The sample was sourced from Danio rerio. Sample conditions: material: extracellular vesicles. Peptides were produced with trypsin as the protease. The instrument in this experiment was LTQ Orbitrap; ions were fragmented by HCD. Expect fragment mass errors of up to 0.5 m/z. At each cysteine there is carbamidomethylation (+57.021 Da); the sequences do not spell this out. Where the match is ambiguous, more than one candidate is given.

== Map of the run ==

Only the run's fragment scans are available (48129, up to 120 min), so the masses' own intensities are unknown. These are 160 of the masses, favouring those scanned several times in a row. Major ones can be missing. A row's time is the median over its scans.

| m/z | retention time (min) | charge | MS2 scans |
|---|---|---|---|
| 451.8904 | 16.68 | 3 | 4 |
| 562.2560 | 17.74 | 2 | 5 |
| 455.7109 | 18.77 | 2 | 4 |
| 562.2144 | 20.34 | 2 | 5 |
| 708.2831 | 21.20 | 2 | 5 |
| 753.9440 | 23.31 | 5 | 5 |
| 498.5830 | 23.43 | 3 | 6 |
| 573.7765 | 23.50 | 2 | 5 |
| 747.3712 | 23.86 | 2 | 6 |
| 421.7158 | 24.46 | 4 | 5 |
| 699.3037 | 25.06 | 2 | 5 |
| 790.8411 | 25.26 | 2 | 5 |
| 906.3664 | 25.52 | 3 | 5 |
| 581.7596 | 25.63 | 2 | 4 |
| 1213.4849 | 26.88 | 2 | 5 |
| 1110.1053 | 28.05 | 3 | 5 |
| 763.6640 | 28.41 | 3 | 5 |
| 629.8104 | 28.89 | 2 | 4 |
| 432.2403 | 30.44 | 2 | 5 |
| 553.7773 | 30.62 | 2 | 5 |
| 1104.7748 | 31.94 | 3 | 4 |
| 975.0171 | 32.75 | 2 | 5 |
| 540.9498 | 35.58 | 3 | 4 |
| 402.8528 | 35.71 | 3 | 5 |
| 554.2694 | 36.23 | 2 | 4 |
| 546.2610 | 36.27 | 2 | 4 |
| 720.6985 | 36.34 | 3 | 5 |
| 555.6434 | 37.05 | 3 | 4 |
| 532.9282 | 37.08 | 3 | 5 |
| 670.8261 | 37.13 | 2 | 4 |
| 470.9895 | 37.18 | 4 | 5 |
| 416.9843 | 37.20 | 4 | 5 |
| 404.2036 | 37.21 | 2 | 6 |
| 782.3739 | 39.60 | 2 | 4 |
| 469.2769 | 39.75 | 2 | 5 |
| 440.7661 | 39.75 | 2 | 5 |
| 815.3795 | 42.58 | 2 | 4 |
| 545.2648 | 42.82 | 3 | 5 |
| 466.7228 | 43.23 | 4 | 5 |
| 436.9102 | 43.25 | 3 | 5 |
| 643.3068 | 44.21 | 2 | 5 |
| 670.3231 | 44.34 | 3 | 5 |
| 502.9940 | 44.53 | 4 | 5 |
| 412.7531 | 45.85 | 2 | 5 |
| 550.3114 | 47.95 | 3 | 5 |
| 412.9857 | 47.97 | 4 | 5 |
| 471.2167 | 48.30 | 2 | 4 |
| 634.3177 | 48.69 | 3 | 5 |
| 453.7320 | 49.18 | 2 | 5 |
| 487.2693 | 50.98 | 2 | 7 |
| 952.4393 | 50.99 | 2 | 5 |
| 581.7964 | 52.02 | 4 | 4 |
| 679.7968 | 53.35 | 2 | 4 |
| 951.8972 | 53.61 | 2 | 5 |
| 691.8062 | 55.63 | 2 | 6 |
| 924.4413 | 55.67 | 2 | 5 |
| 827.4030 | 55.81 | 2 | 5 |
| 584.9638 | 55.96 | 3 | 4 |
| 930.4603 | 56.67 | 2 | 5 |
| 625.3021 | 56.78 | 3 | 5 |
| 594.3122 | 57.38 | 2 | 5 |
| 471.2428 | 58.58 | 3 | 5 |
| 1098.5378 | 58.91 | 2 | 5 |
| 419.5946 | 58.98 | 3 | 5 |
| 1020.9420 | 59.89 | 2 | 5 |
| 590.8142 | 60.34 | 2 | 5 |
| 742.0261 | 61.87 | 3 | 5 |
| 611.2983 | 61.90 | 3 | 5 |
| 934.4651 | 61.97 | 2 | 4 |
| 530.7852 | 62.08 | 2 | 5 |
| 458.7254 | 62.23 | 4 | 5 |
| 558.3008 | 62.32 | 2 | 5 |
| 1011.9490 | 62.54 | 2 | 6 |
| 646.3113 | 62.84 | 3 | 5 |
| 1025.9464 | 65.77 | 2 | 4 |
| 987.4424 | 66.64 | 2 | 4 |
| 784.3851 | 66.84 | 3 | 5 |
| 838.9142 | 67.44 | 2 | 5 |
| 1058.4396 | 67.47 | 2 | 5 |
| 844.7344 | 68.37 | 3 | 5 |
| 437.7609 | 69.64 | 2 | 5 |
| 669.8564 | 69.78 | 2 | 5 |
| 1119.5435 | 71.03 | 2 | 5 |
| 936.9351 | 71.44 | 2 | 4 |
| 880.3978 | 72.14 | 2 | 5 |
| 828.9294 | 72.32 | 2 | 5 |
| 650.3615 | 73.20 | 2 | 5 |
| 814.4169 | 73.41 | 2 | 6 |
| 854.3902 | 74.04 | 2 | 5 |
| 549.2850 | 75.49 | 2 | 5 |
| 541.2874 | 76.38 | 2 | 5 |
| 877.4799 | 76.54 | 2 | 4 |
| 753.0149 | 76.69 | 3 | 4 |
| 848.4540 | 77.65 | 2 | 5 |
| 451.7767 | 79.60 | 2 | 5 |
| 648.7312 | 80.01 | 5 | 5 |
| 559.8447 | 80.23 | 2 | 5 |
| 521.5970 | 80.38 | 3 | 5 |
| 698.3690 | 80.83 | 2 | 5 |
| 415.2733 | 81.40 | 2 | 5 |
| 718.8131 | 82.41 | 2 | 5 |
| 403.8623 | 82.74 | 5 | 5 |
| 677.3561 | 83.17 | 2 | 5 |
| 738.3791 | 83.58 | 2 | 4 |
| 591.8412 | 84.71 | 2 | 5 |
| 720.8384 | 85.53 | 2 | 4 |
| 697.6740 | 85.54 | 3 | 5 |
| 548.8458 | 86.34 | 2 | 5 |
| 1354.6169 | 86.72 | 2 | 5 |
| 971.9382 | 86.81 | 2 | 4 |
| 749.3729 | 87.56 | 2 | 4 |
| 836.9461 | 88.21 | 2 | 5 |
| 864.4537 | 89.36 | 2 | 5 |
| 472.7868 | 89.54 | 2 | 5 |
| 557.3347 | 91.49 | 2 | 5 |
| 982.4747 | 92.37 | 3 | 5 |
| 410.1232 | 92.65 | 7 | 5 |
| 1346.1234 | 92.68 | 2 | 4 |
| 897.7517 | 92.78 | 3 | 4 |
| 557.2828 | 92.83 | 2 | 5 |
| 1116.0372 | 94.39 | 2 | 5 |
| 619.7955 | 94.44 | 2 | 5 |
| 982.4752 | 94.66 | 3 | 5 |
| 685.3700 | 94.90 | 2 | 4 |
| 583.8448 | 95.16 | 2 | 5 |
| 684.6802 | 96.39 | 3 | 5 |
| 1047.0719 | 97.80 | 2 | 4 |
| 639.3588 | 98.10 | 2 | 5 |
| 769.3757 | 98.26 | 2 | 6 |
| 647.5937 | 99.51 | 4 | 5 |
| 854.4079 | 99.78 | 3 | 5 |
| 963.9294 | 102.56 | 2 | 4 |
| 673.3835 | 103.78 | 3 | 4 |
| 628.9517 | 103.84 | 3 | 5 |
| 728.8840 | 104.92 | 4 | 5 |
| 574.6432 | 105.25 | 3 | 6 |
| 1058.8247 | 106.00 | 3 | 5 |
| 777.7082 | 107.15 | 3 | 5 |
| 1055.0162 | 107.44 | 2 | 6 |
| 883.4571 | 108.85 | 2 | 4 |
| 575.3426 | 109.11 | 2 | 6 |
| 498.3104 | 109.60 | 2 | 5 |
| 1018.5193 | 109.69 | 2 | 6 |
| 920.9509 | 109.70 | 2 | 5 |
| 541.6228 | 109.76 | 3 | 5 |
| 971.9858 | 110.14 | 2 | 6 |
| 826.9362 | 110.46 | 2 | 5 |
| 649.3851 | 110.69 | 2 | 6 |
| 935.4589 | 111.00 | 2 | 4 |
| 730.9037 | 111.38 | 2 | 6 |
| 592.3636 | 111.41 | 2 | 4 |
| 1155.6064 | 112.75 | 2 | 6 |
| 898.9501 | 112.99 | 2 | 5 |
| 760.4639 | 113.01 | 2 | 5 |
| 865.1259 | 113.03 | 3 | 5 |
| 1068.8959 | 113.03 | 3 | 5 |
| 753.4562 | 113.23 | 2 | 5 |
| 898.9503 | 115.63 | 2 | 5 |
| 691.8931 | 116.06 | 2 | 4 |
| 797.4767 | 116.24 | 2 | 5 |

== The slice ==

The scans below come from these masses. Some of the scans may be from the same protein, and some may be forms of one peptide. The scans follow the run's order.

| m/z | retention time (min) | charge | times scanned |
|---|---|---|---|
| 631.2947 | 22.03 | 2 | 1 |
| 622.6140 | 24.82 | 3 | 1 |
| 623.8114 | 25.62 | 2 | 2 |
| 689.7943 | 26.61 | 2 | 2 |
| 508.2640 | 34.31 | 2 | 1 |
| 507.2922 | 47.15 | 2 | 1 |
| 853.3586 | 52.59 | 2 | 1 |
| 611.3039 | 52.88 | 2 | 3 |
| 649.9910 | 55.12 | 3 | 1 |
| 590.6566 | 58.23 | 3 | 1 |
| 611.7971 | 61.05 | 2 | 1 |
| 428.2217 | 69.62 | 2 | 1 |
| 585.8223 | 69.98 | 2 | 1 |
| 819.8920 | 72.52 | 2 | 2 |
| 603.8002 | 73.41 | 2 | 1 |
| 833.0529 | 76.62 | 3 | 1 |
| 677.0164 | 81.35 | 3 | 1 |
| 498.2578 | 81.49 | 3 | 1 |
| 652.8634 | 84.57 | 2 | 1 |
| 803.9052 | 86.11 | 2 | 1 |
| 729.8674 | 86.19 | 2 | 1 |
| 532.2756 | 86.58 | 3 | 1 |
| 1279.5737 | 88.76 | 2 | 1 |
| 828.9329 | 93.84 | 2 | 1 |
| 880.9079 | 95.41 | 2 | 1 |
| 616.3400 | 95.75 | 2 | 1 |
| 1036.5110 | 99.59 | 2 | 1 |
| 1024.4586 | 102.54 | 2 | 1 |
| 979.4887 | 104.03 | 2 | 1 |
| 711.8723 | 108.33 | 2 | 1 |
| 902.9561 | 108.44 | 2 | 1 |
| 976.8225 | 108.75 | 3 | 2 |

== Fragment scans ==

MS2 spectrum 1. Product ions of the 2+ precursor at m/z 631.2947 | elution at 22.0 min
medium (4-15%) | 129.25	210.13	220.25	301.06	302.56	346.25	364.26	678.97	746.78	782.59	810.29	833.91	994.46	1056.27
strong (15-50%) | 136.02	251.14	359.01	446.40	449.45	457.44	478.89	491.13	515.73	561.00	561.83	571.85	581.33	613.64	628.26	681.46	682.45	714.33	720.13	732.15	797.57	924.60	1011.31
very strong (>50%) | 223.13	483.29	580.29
Hits:
- SYSDQTPPNPR (confidence 99%)
Peak annotations: 136.02 = imm Y | 223.13 = a_2 | 251.14 = b_2 | 483.29 = y_4 | 580.29 = y_5 | 681.46 = y_6 | 682.45 = b_6 | 924.60 = y_8 | 994.46 = y_9-NH3 | 1011.31 = y_9

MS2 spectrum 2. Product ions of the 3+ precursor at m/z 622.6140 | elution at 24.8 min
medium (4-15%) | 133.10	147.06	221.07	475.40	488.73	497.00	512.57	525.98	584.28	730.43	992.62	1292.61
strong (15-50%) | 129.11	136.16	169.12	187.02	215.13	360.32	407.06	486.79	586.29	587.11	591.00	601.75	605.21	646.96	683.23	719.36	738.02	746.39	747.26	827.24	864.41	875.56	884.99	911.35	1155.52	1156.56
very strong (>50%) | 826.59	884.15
Hits:
- VDCQAHYQTCQSAGIK (confidence 99%)
Peak annotations: 129.11 = y_1-H2O | 136.16 = imm Y | 147.06 = y_1 | 187.02 = a_2 | 215.13 = b_2 | 475.40 = y_5 | 497.00 = y_9(2+) | 586.29 = y_6-NH3 | 646.96 = y_11(2+) | 683.23 = a_6 | 746.39 = y_13(2+) or y_7-NH3 | 826.59 = y_14(2+) | 864.41 = y_8 | 884.15 = y_15(2+) | 992.62 = y_9 | 1155.52 = y_10 | 1292.61 = y_11

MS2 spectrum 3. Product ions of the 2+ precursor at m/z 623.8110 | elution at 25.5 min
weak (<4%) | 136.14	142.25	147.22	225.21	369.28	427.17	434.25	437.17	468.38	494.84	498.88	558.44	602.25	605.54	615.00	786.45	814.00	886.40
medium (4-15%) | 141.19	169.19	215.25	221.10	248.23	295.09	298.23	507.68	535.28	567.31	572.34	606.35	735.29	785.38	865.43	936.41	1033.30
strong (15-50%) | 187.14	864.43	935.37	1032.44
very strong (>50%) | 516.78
Hits:
- LTPAEEATGETK (confidence 99%)
Peak annotations: 147.22 = y_1 | 187.14 = a_2 | 215.25 = b_2 | 248.23 = y_2 | 434.25 = y_4 | 468.38 = y_9(2+) | 516.78 = y_10(2+) | 535.28 = y_5 | 567.31 = y_11(2+) | 606.35 = y_6 | 615.00 = precursor-H2O(2+) | 735.29 = y_7 | 785.38 = a_8 | 864.43 = y_8 | 865.43 = y_8 isotope | 935.37 = y_9 | 936.41 = y_9 isotope | 1032.44 = y_10 | 1033.30 = y_10 isotope

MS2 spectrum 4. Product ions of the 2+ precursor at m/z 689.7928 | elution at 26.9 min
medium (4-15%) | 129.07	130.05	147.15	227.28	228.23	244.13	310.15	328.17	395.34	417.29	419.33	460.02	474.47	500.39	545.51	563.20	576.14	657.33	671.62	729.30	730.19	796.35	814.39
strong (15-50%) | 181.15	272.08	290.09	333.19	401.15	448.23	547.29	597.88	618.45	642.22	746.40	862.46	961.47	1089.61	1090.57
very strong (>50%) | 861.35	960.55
Hits:
- ECEVDQAVDGEK (confidence 99%)
Peak annotations: 129.07 = y_1-H2O | 147.15 = y_1 | 272.08 = b_2-H2O | 290.09 = b_2 | 310.15 = y_6(2+) | 333.19 = y_3 | 401.15 = b_3-H2O | 448.23 = y_4 | 545.51 = y_10(2+) | 547.29 = y_5 | 618.45 = y_6 | 746.40 = y_7 | 814.39 = b_7-H2O | 861.35 = y_8 | 862.46 = y_8 isotope | 960.55 = y_9 | 961.47 = y_9 isotope | 1089.61 = y_10 | 1090.57 = y_10 isotope

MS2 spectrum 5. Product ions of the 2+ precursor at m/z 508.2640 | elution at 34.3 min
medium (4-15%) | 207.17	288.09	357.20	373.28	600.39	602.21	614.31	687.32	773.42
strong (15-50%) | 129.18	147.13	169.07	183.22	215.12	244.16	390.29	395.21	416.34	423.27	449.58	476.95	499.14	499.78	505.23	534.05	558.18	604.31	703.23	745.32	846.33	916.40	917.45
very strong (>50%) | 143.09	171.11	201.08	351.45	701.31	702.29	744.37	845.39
Hits:
- VATGEQWPK (confidence 99%)
Peak annotations: 129.18 = y_1-H2O | 143.09 = a_2 | 147.13 = y_1 | 171.11 = b_2 | 244.16 = y_2 or a_3 | 423.27 = y_7(2+) | 499.14 = precursor-H2O(2+) | 558.18 = y_4 | 687.32 = y_5 | 744.37 = y_6 | 745.32 = y_6 isotope | 845.39 = y_7 | 846.33 = y_7 isotope | 916.40 = y_8 | 917.45 = y_8 isotope

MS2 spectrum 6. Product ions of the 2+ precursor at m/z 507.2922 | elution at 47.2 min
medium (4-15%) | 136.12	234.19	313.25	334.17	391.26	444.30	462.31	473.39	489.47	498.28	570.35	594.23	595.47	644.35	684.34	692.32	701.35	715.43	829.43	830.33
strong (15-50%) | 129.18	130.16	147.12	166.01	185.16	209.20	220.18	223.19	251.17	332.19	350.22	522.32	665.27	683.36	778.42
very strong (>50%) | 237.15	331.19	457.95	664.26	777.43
Hits:
- VHIGYLPSK (confidence 99%)
Peak annotations: 129.18 = y_1-H2O | 136.12 = imm Y | 147.12 = y_1 | 209.20 = a_2 | 234.19 = y_2 | 237.15 = b_2 | 313.25 = y_3-H2O | 331.19 = y_3 | 350.22 = b_3 | 444.30 = y_4 | 457.95 = y_8(2+) | 498.28 = precursor-H2O(2+) | 570.35 = b_5 | 664.26 = y_6 | 665.27 = y_6 isotope | 683.36 = b_6 | 684.34 = b_6 isotope | 777.43 = y_7 | 778.42 = y_7 isotope

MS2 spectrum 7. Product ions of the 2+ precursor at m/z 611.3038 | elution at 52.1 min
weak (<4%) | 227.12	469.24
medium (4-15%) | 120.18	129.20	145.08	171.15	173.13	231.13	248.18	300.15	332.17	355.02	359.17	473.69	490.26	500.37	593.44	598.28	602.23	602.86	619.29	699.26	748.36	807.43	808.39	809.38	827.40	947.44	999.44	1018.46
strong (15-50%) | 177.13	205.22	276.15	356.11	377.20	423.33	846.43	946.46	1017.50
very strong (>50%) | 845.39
Hits:
- GFATPEEIETK (confidence 99%)
Peak annotations: 120.18 = imm F | 129.20 = y_1-H2O | 177.13 = a_2 | 205.22 = b_2 | 231.13 = y_2-NH3 | 248.18 = y_2 or a_3 | 276.15 = b_3 | 359.17 = b_4-H2O or y_3-H2O | 377.20 = y_3 or b_4 | 423.33 = y_7(2+) | 473.69 = y_8(2+) | 490.26 = y_4 | 500.37 = y_9-H2O(2+) | 619.29 = y_5 | 748.36 = y_6 | 845.39 = y_7 | 846.43 = y_7 isotope | 946.46 = y_8 | 947.44 = y_8 isotope | 999.44 = y_9-H2O | 1017.50 = y_9 | 1018.46 = y_9 isotope

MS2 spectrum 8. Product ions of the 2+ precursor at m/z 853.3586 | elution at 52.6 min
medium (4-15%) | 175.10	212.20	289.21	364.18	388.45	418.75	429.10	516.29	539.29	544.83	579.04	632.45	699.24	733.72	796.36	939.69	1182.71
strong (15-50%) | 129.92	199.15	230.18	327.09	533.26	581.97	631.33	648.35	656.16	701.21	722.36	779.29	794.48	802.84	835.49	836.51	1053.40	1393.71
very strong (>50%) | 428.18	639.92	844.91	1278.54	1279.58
Hits:
- TPNDPQCNMDLMNR (confidence 99%)
Peak annotations: 175.10 = y_1 | 199.15 = b_2 | 289.21 = y_2 | 428.18 = b_4 | 429.10 = b_4 isotope | 516.29 = y_4-NH3 | 533.26 = y_4 | 631.33 = y_5-NH3 | 639.92 = y_10(2+) | 648.35 = y_5 | 779.29 = y_6 | 796.36 = b_7-NH3 | 802.84 = y_13(2+) | 1053.40 = y_8 | 1278.54 = y_10 | 1279.58 = y_10 isotope | 1393.71 = y_11

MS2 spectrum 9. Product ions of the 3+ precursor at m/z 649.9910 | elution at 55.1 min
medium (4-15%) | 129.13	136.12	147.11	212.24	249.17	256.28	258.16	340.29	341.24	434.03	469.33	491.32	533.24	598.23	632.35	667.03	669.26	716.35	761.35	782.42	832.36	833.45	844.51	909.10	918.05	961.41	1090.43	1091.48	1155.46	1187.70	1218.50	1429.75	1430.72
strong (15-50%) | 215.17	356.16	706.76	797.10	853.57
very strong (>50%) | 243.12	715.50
Hits:
- LELYPNKEEAIDEEQK (confidence 99%)
Peak annotations: 129.13 = y_1-H2O or y_2-H2O(2+) | 136.12 = imm Y | 147.11 = y_1 | 215.17 = a_2 | 243.12 = b_2 | 258.16 = y_2-NH3 | 356.16 = b_3 | 491.32 = a_4 | 533.24 = y_4 | 598.23 = b_5-H2O | 667.03 = y_11(2+) | 706.76 = y_12-NH3(2+) or y_12-H2O(2+) | 715.50 = y_12(2+) | 761.35 = y_6 | 797.10 = y_13(2+) | 832.36 = y_7 | 833.45 = y_7 isotope | 844.51 = y_14-H2O(2+) | 853.57 = y_14(2+) | 909.10 = y_15-H2O(2+) | 918.05 = y_15(2+) | 961.41 = y_8 | 1090.43 = y_9 | 1091.48 = y_9 isotope | 1187.70 = b_10 | 1218.50 = y_10 | 1429.75 = y_12 | 1430.72 = y_12 isotope

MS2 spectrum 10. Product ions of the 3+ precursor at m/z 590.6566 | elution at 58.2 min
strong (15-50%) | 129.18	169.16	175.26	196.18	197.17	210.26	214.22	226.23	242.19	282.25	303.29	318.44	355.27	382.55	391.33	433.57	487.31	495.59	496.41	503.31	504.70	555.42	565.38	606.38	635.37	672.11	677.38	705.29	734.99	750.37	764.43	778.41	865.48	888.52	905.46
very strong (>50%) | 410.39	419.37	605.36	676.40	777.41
Hits:
- KPALPQETQTASVPFR (confidence 99%)
Peak annotations: 175.26 = y_1 | 210.26 = y_3(2+) | 226.23 = b_2 | 303.29 = y_5(2+) | 318.44 = b_6(2+) | 410.39 = b_4 | 419.37 = y_3 | 433.57 = b_8(2+) | 605.36 = y_5 | 606.38 = y_5 isotope | 635.37 = b_6 | 676.40 = y_6 | 677.38 = y_6 isotope | 764.43 = b_7 | 777.41 = y_7 | 778.41 = y_7 isotope | 865.48 = b_8 | 888.52 = y_8-NH3 | 905.46 = y_8

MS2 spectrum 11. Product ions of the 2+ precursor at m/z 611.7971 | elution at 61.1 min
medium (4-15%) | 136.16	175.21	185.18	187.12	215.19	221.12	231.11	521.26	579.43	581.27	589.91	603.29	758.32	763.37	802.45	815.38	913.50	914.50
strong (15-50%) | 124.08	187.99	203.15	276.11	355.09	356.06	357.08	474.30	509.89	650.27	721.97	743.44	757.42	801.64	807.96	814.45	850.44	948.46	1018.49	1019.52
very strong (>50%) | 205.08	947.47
Hits:
- GM(+15.99)APSLEQAFR (confidence 99%)
Peak annotations: 175.21 = y_1 | 187.12 = b_2-H2O | 205.08 = b_2 | 276.11 = b_3 | 355.09 = b_4-H2O | 474.30 = y_8(2+) | 509.89 = y_9(2+) | 521.26 = y_4 | 650.27 = y_5 | 763.37 = y_6 | 850.44 = y_7 | 947.47 = y_8 | 948.46 = y_8 isotope | 1018.49 = y_9 | 1019.52 = y_9 isotope

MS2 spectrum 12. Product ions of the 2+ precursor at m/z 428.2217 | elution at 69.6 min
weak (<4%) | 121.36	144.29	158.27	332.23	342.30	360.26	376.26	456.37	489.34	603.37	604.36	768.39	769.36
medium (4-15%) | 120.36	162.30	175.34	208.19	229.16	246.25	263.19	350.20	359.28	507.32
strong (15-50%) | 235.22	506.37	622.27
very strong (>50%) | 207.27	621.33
Hits:
- SFDFIAR (confidence 99%)
Peak annotations: 175.34 = y_1 | 207.27 = a_2 | 229.16 = y_2-NH3 | 235.22 = b_2 | 246.25 = y_2 | 332.23 = b_3-H2O | 342.30 = y_3-NH3 | 350.20 = b_3 | 359.28 = y_3 | 360.26 = y_3 isotope | 489.34 = y_4-NH3 | 506.37 = y_4 | 507.32 = y_4 isotope | 603.37 = y_5-H2O | 604.36 = y_5-NH3 | 621.33 = y_5 | 622.27 = y_5 isotope | 768.39 = y_6 | 769.36 = y_6 isotope

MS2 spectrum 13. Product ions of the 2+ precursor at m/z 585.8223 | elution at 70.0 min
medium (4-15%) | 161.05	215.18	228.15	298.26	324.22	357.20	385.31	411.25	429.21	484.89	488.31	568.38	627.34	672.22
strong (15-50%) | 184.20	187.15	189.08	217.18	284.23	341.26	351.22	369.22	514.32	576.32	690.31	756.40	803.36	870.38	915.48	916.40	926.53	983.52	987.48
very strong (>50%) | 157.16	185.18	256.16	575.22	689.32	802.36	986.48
Hits:
- ALALLNPTDDK (confidence 99%)
Peak annotations: 157.16 = a_2 | 185.18 = b_2 | 228.15 = a_3 | 256.16 = b_3 | 341.26 = a_4 | 351.22 = b_4-H2O | 369.22 = b_4 | 484.89 = y_9-H2O(2+) | 568.38 = a_6 | 575.22 = y_5 | 576.32 = y_5 isotope | 672.22 = y_6-NH3 | 689.32 = y_6 | 690.31 = y_6 isotope | 802.36 = y_7 | 803.36 = y_7 isotope | 915.48 = y_8 | 916.40 = y_8 isotope | 986.48 = y_9 | 987.48 = y_9 isotope

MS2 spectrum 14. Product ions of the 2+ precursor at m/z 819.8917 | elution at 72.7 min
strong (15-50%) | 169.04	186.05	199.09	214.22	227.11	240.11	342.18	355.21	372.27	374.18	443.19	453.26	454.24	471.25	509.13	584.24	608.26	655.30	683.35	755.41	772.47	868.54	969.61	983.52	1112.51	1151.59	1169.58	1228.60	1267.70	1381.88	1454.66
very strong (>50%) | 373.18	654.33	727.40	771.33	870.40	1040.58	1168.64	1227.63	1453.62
Hits:
- GQPEDELVYVNYGR (confidence 99%)
Peak annotations: 169.04 = b_2-NH3 | 186.05 = b_2 | 214.22 = y_2-H2O | 509.13 = b_5-H2O or y_4 | 608.26 = y_5 | 727.40 = y_12(2+) | 771.33 = y_6 | 772.47 = y_6 isotope | 868.54 = b_8 | 870.40 = y_7 | 983.52 = y_8 | 1112.51 = y_9 | 1227.63 = y_10 | 1228.60 = y_10 isotope | 1453.62 = y_12 | 1454.66 = y_12 isotope

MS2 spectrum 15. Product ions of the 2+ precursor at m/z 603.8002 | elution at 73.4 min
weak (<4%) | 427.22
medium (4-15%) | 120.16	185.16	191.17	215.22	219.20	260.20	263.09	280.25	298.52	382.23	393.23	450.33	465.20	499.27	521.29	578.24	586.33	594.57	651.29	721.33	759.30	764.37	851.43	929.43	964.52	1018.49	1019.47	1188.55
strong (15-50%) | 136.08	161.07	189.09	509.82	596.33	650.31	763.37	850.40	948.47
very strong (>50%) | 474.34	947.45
Compared with scan 11, the neutral mass is about 15.99 Da lighter. The peaks in common include that scan's y_4, y_5, y_6, y_7, y_8, y_8(2+), y_9 and y_9(2+). Shifted by that mass: that scan's b_2 to 189.09, b_3 to 260.20.
Hits:
- GMAPSLEQAFR (confidence 99%)
Peak annotations: 120.16 = imm F | 161.07 = a_2 | 189.09 = b_2 | 260.20 = b_3 | 382.23 = y_6(2+) | 393.23 = y_3 | 465.20 = y_8-H2O(2+) | 474.34 = y_8(2+) | 509.82 = y_9(2+) | 521.29 = y_4 | 650.31 = y_5 | 651.29 = y_5 isotope | 763.37 = y_6 | 764.37 = y_6 isotope | 850.40 = y_7 | 851.43 = y_7 isotope | 929.43 = y_8-H2O | 947.45 = y_8 | 948.47 = y_8 isotope | 1018.49 = y_9 | 1019.47 = y_9 isotope

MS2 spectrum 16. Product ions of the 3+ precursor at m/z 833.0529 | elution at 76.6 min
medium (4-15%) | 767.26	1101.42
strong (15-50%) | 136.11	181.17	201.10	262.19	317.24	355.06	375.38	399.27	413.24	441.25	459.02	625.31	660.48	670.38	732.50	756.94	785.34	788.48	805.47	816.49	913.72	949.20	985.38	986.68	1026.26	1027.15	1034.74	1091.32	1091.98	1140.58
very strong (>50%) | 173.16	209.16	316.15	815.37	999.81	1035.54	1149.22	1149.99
Hits:
- SIDIATACEHSVLDLSCPDHTR (confidence 90%)
Peak annotations: 173.16 = a_2 | 201.10 = b_2 | 316.15 = b_3 | 413.24 = y_3 | 625.31 = y_5 | 756.94 = b_14(2+) | 767.26 = y_6-H2O | 785.34 = y_6 | 913.72 = y_15(2+) | 949.20 = y_16(2+) | 985.38 = y_8 or b_18(2+) | 999.81 = y_17(2+) | 1091.98 = y_19(2+) | 1149.22 = y_20(2+)

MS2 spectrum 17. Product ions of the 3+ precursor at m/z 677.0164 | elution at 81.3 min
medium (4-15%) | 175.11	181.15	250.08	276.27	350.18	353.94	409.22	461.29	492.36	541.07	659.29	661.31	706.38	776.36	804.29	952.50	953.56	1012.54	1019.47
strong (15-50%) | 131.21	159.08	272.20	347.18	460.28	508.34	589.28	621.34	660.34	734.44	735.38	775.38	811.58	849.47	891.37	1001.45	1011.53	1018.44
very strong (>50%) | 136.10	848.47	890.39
Hits: no confident match

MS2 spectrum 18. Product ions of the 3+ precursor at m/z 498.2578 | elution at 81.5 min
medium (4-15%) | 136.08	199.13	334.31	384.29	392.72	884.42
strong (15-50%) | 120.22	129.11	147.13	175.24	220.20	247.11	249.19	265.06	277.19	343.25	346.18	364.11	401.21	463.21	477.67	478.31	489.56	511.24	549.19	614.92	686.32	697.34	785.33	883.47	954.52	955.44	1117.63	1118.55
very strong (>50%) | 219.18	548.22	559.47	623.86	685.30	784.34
Hits:
- VFEYAVVHFPER (confidence 99%)
Peak annotations: 136.08 = imm Y | 175.24 = y_1 | 219.18 = a_2 | 247.11 = b_2 | 343.25 = y_5(2+) | 346.18 = b_6-H2O(2+) | 392.72 = y_6(2+) | 401.21 = y_3 | 477.67 = y_8(2+) | 511.24 = a_4 | 548.22 = y_4 | 549.19 = y_4 isotope | 559.47 = y_9(2+) | 614.92 = y_10-H2O(2+) | 623.86 = y_10(2+) | 685.30 = y_5 | 686.32 = y_5 isotope | 697.34 = y_11(2+) | 784.34 = y_6 | 785.33 = y_6 isotope | 883.47 = y_7 | 884.42 = y_7 isotope | 954.52 = y_8 | 955.44 = y_8 isotope | 1117.63 = y_9

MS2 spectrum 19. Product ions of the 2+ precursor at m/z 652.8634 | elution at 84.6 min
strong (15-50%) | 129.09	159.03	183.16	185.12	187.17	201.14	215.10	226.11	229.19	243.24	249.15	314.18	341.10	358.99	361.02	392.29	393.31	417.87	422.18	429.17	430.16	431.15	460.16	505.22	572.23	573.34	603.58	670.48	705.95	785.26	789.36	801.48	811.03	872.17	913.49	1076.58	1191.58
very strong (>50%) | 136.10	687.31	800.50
Hits:
- IDYILNLANQK (confidence 99%)
Peak annotations: 129.09 = y_1-H2O | 136.10 = imm Y | 201.14 = a_2 | 229.19 = b_2 | 392.29 = b_3 | 460.16 = y_4 | 505.22 = b_4 | 573.34 = y_5 | 687.31 = y_6 | 800.50 = y_7 | 801.48 = y_7 isotope | 913.49 = y_8 | 1076.58 = y_9 | 1191.58 = y_10

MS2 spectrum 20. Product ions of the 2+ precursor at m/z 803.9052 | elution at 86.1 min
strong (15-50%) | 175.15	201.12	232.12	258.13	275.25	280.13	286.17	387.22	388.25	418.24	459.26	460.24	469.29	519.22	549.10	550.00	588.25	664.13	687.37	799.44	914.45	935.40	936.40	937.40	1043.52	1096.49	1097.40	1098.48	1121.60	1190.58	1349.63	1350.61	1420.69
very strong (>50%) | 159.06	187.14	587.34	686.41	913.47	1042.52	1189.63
Hits:
- SVACFENLVQANVR (confidence 99%)
Peak annotations: 159.06 = a_2 | 175.15 = y_1 | 187.14 = b_2 | 258.13 = b_3 | 388.25 = y_3 | 418.24 = b_4 | 459.26 = y_4 | 460.24 = y_4 isotope | 587.34 = y_5 | 588.25 = y_5 isotope | 686.41 = y_6 | 687.37 = y_6 isotope | 799.44 = y_7 | 913.47 = y_8 | 914.45 = y_8 isotope | 1042.52 = y_9 | 1043.52 = y_9 isotope | 1189.63 = y_10 | 1190.58 = y_10 isotope | 1349.63 = y_11 | 1350.61 = y_11 isotope | 1420.69 = y_12

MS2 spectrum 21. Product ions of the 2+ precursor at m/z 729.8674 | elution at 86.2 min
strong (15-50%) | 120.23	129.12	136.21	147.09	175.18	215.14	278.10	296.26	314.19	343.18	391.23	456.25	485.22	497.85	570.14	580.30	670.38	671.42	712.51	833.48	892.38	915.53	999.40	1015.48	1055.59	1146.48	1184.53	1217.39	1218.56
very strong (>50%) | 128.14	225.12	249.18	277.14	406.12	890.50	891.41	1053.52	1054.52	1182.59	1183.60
Hits:
- FEEYGYTLIAPR (confidence 99%)
Peak annotations: 136.21 = imm Y | 175.18 = y_1 | 249.18 = a_2 | 277.14 = b_2 | 343.18 = y_3 | 406.12 = b_3 | 456.25 = y_4 | 670.38 = y_6 | 833.48 = y_7 | 890.50 = y_8 | 1053.52 = y_9 | 1182.59 = y_10

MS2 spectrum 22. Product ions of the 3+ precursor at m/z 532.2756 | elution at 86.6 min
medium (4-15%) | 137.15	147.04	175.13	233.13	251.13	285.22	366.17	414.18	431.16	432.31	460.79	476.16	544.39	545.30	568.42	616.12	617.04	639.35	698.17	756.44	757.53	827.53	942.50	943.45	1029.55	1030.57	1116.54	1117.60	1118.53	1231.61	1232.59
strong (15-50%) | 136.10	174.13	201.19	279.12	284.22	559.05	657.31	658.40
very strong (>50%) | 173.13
Hits:
- SLYDSSDAVLIFHK (confidence 99%)
Peak annotations: 136.10 = imm Y | 147.04 = y_1 | 173.13 = a_2 | 201.19 = b_2 | 284.22 = y_2 | 431.16 = y_3 | 460.79 = b_9-H2O(2+) | 544.39 = y_4 | 559.05 = y_10(2+) | 616.12 = y_11(2+) | 639.35 = y_5-H2O | 657.31 = y_5 | 698.17 = y_12(2+) | 756.44 = y_6 | 757.53 = y_6 isotope | 827.53 = y_7 | 942.50 = y_8 | 1029.55 = y_9 | 1116.54 = y_10 | 1231.61 = y_11

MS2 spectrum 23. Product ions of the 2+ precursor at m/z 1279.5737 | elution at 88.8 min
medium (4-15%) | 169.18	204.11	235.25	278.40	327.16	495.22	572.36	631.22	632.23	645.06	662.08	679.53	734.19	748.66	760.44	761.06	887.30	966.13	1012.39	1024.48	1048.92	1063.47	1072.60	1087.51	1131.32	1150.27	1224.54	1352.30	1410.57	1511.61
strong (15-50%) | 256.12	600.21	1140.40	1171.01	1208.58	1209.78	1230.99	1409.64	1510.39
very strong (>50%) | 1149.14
Hits:
- VYPASAGSEWTGQAETYESSFYK (confidence 90%)
Peak annotations: 235.25 = a_2 | 631.22 = y_5 | 760.44 = y_6 | 1024.48 = y_8 | 1131.32 = b_11-H2O | 1224.54 = y_10 | 1352.30 = y_11 | 1409.64 = y_12 | 1410.57 = y_12 isotope | 1510.39 = y_13

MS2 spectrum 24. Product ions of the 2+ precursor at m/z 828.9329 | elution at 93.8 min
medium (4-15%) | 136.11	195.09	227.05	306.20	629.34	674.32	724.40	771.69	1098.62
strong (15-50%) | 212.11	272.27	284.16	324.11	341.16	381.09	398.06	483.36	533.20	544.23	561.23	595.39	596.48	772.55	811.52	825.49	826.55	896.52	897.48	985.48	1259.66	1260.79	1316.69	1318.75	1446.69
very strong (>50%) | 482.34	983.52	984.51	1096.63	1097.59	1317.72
Hits:
- NPEGYLSATEIPLPR (confidence 99%)
Peak annotations: 136.11 = imm Y | 195.09 = b_2-NH3 | 212.11 = b_2 | 272.27 = y_2 | 324.11 = b_3-NH3 | 341.16 = b_3 | 381.09 = b_4-NH3 | 398.06 = b_4 | 482.34 = y_4 | 483.36 = y_4 isotope | 533.20 = a_5 | 544.23 = b_5-NH3 | 561.23 = b_5 | 595.39 = y_5 | 674.32 = b_6 | 724.40 = y_6 | 825.49 = y_7 | 896.52 = y_8 | 983.52 = y_9 | 1096.63 = y_10 | 1259.66 = y_11 | 1316.69 = y_12

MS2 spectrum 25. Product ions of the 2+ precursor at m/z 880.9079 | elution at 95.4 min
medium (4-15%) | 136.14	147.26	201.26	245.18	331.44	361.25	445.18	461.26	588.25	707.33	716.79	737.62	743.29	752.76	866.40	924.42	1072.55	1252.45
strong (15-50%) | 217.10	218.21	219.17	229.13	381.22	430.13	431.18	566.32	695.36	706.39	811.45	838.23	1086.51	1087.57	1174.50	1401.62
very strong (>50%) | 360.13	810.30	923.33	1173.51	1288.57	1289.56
Hits:
- LDMLDSYIDENAYAK (confidence 99%)
Peak annotations: 136.14 = imm Y | 147.26 = y_1 | 201.26 = a_2 or y_2-NH3 | 229.13 = b_2 | 360.13 = b_3 | 361.25 = b_3 isotope | 381.22 = y_3 | 445.18 = a_4 | 566.32 = y_5 | 588.25 = b_5 | 695.36 = y_6 | 810.30 = y_7 | 811.45 = y_7 isotope | 838.23 = b_7 | 923.33 = y_8 | 924.42 = y_8 isotope | 1086.51 = y_9 | 1087.57 = y_9 isotope | 1173.51 = y_10 | 1174.50 = y_10 isotope | 1288.57 = y_11 | 1289.56 = y_11 isotope | 1401.62 = y_12

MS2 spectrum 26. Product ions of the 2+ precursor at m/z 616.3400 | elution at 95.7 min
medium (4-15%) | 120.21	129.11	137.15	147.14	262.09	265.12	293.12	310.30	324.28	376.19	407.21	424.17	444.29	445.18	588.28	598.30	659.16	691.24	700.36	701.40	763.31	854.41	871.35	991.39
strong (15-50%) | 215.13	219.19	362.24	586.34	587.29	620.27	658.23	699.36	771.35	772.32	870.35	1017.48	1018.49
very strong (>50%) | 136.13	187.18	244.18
Hits:
- TLFVLAYNYK (confidence 99%)
Peak annotations: 129.11 = y_1-H2O | 136.13 = imm Y | 147.14 = y_1 | 187.18 = a_2 | 215.13 = b_2 | 293.12 = y_2-NH3 | 310.30 = y_2 | 362.24 = b_3 | 407.21 = y_3-NH3 | 424.17 = y_3 | 658.23 = y_5 | 771.35 = y_6 | 772.32 = y_6 isotope | 870.35 = y_7 | 871.35 = y_7 isotope | 1017.48 = y_8 | 1018.49 = y_8 isotope

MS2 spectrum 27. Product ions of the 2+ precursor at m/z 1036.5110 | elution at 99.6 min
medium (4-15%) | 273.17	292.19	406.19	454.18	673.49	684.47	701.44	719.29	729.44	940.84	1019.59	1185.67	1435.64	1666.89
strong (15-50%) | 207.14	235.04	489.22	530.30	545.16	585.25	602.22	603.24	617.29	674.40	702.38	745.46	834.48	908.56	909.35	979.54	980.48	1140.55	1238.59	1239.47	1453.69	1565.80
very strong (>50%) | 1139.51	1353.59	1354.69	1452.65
Hits:
- SFGNTLVDVCAYAGSGNVLK (confidence 99%)
Peak annotations: 207.14 = a_2 | 235.04 = b_2 | 292.19 = b_3 | 406.19 = b_4 | 489.22 = b_5-H2O | 530.30 = y_5 | 602.22 = b_6-H2O | 617.29 = y_6 | 674.40 = y_7 | 701.44 = b_7-H2O | 702.38 = b_7-NH3 | 719.29 = b_7 | 745.46 = y_8 | 834.48 = b_8 | 908.56 = y_9 | 979.54 = y_10 | 980.48 = y_10 isotope | 1139.51 = y_11 | 1140.55 = y_11 isotope | 1238.59 = y_12 | 1239.47 = y_12 isotope | 1353.59 = y_13 | 1354.69 = y_13 isotope | 1435.64 = y_14-NH3 | 1452.65 = y_14 | 1453.69 = y_14 isotope | 1565.80 = y_15 | 1666.89 = y_16

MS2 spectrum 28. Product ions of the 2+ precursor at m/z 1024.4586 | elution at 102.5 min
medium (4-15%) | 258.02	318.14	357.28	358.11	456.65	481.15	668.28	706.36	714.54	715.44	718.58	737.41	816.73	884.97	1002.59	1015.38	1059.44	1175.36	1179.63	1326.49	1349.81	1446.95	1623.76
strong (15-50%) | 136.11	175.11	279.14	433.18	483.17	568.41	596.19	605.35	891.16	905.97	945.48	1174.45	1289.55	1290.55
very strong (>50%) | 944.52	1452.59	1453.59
Hits:
- YDFGIYDDDPEITTLDR (confidence 99%)
Peak annotations: 175.11 = y_1 | 279.14 = b_2 | 483.17 = b_4 | 596.19 = b_5 | 605.35 = y_5 | 944.52 = y_8 | 945.48 = y_8 isotope | 1015.38 = precursor-H2O(2+) | 1059.44 = y_9 | 1174.45 = y_10 | 1175.36 = y_10 isotope | 1289.55 = y_11 | 1452.59 = y_12 | 1453.59 = y_12 isotope

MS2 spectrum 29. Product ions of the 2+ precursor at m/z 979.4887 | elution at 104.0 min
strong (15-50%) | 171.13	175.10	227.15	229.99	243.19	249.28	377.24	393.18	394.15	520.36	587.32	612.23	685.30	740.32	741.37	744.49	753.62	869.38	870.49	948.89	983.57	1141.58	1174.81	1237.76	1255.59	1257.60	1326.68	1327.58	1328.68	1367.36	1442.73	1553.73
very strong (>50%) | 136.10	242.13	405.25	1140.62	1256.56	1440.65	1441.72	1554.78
Hits:
- AVAYINADSAIEGMYTLR (confidence 99%)
Peak annotations: 136.10 = imm Y | 171.13 = b_2 | 175.10 = y_1 | 242.13 = b_3 | 377.24 = a_4 | 405.25 = b_4 | 685.30 = b_7-H2O | 740.32 = y_6 | 741.37 = y_6 isotope | 869.38 = y_7 | 870.49 = y_7 isotope | 1140.62 = y_10 | 1141.58 = y_10 isotope | 1255.59 = y_11 | 1326.68 = y_12 | 1327.58 = y_12 isotope | 1440.65 = y_13 | 1441.72 = y_13 isotope | 1553.73 = y_14

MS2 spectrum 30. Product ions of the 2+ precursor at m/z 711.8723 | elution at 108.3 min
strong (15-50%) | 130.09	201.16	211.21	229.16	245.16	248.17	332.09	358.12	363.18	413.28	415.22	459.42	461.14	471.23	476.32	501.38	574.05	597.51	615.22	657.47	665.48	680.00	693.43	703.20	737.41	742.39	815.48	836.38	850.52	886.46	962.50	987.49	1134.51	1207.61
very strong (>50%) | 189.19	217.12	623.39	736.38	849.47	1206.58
Hits:
- SEDELILFIDTK (confidence 99%)
Peak annotations: 130.09 = y_1-NH3 | 189.19 = a_2 | 217.12 = b_2 | 248.17 = y_2 | 332.09 = b_3 | 363.18 = y_3 | 461.14 = b_4 | 476.32 = y_4 | 623.39 = y_5 | 736.38 = y_6 | 737.41 = y_6 isotope | 849.47 = y_7 | 850.52 = y_7 isotope | 962.50 = y_8 | 1206.58 = y_10 | 1207.61 = y_10 isotope

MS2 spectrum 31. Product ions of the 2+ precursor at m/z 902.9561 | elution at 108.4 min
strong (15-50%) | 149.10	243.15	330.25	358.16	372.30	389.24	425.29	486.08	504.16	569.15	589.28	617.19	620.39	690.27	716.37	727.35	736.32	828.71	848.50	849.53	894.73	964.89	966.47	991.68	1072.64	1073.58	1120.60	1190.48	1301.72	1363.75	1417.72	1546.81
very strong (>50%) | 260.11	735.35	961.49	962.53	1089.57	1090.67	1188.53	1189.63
Hits:
- MQEDLVQLIDSESGIK (confidence 95%)
- MQEDLVQLIDSESIGK (confidence 5%)
Peak annotations for the leading candidate: 243.15 = b_2-NH3 or y_2-NH3 | 260.11 = b_2 or y_2 | 389.24 = b_3 | 486.08 = b_4-H2O | 504.16 = b_4 | 589.28 = a_5 | 617.19 = b_5 | 620.39 = y_6 | 716.37 = b_6 | 735.35 = y_7 | 828.71 = y_15-H2O(2+) | 848.50 = y_8 | 849.53 = y_8 isotope | 961.49 = y_9 | 1089.57 = y_10 | 1188.53 = y_11 | 1189.63 = y_11 isotope | 1301.72 = y_12

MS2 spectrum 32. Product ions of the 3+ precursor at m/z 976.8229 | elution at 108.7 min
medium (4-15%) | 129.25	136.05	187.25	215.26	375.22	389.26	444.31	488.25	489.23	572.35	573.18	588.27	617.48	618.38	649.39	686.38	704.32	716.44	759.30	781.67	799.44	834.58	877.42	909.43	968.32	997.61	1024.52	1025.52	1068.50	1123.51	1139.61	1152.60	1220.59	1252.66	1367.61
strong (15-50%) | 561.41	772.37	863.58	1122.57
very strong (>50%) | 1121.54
Hits:
- LTIDDVKPGDAGDYTFVPDGYALSISAK (confidence 90%)
Peak annotations: 136.05 = imm Y | 187.25 = a_2 | 215.26 = b_2 | 488.25 = y_5-NH3 | 561.41 = y_11(2+) | 649.39 = b_13(2+) | 772.37 = b_15-H2O(2+) | 781.67 = b_15(2+) | 834.58 = y_8-H2O | 909.43 = y_9 | 1024.52 = y_10 | 1025.52 = y_10 isotope | 1121.54 = y_11 | 1122.57 = y_11 isotope | 1220.59 = y_12 | 1367.61 = y_13

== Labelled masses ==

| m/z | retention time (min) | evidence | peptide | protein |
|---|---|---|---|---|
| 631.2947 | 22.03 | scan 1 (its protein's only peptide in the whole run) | SYSDQTPPNPR | tmem51a (rests on one peptide) |
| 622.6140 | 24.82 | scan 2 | VDCQAHYQTCQSAGIK | dnajc10 |
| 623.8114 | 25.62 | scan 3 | LTPAEEATGETK | slc43a1a |
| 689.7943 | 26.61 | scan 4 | ECEVDQAVDGEK | slc43a1a |
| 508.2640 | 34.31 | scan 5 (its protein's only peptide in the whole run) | VATGEQWPK | cacna1sb (rests on one peptide) |
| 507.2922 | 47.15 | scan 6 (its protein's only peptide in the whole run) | VHIGYLPSK | gch2 (rests on one peptide) |
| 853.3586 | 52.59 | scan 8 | TPNDPQCNMDLMNR | cacna2d1a |
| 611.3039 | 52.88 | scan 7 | GFATPEEIETK | slc43a1a |
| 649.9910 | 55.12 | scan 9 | LELYPNKEEAIDEEQK | tm9sf4 |
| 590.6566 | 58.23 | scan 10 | KPALPQETQTASVPFR | slc43a1a |
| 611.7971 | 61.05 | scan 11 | GM(+15.99)APSLEQAFR | slc43a1a |
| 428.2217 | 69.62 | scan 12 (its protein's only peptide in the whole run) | SFDFIAR | vtg7 (rests on one peptide) |
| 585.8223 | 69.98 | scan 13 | ALALLNPTDDK | bpnt2 |
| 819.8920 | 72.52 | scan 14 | GQPEDELVYVNYGR | naalad2 |
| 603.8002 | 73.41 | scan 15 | GMAPSLEQAFR | slc43a1a |
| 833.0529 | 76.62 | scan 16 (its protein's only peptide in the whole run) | SIDIATACEHSVLDLSCPDHTR | si:ch211-250e5.16 (rests on one peptide) |
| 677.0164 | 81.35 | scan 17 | unknown | - |
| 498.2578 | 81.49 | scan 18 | VFEYAVVHFPER | acsl3b |
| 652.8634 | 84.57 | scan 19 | IDYILNLANQK | gnas |
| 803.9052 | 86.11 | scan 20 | SVACFENLVQANVR | cacna2d1a |
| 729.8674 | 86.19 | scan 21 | FEEYGYTLIAPR | cacna2d1a |
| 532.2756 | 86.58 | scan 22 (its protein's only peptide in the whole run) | SLYDSSDAVLIFHK | fut9d (rests on one peptide) |
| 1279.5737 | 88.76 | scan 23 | VYPASAGSEWTGQAETYESSFYK | cacna2d1a |
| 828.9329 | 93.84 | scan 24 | NPEGYLSATEIPLPR | gpr108 |
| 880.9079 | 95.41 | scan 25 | LDMLDSYIDENAYAK | psmd2 |
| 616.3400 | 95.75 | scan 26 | TLFVLAYNYK | acsl3b |
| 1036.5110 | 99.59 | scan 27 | SFGNTLVDVCAYAGSGNVLK | psmd2 |
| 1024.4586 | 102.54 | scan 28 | YDFGIYDDDPEITTLDR | dnajc10 |
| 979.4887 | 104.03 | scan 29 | AVAYINADSAIEGMYTLR | naalad2 |
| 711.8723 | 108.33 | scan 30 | SEDELILFIDTK | gpr108 |
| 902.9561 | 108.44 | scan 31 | MQEDLVQLIDSESGIK | cacna2d1a |
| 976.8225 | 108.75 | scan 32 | LTIDDVKPGDAGDYTFVPDGYALSISAK | mybpc2b |

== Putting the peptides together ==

- Scans 2 and 28: 2 peptides of DnaJ homolog subfamily C member 10 (dnajc10, A4IG47). These scans cover residues 119-135 and 722-737 of its 791 residues.
- Scans 3, 4, 7, 10, 11 and 15: 5 peptides of Solute carrier family 43 member 1a (slc43a1a, F2Z4V7). These scans cover residues 3-13, 223-233, 243-270 and 357-368 of its 536 residues.
- Scans 8, 20, 21, 23 and 31: 5 peptides of Voltage-dependent calcium channel subunit alpha-2/delta-1a isoform X1 (cacna2d1a, A0A8M3ARM5). These scans cover residues 44-59, 298-311, 643-654, 682-695 and 733-755 of its 1092 residues.
- Scans 14 and 29: 2 peptides of Glutamate carboxypeptidase 2 (naalad2, A0AB32T4W2). These scans cover residues 104-117 and 381-398 of its 693 residues.
- Scans 18 and 26: 2 peptides of Long-chain-fatty-acid--CoA ligase 3b isoform X1 (acsl3b, A0AC58GXG5). These scans cover residues 82-93 and 398-407 of its 711 residues.
- Scans 24 and 30: 2 peptides of Protein GPR108 (gpr108, A0AC58G554). These scans cover residues 102-113 and 244-258 of its 543 residues.
- Scans 25 and 27: 2 peptides of 26S proteasome non-ATPase regulatory subunit 2 (psmd2, Q6PHK7). These scans cover residues 204-218 and 579-598 of its 897 residues.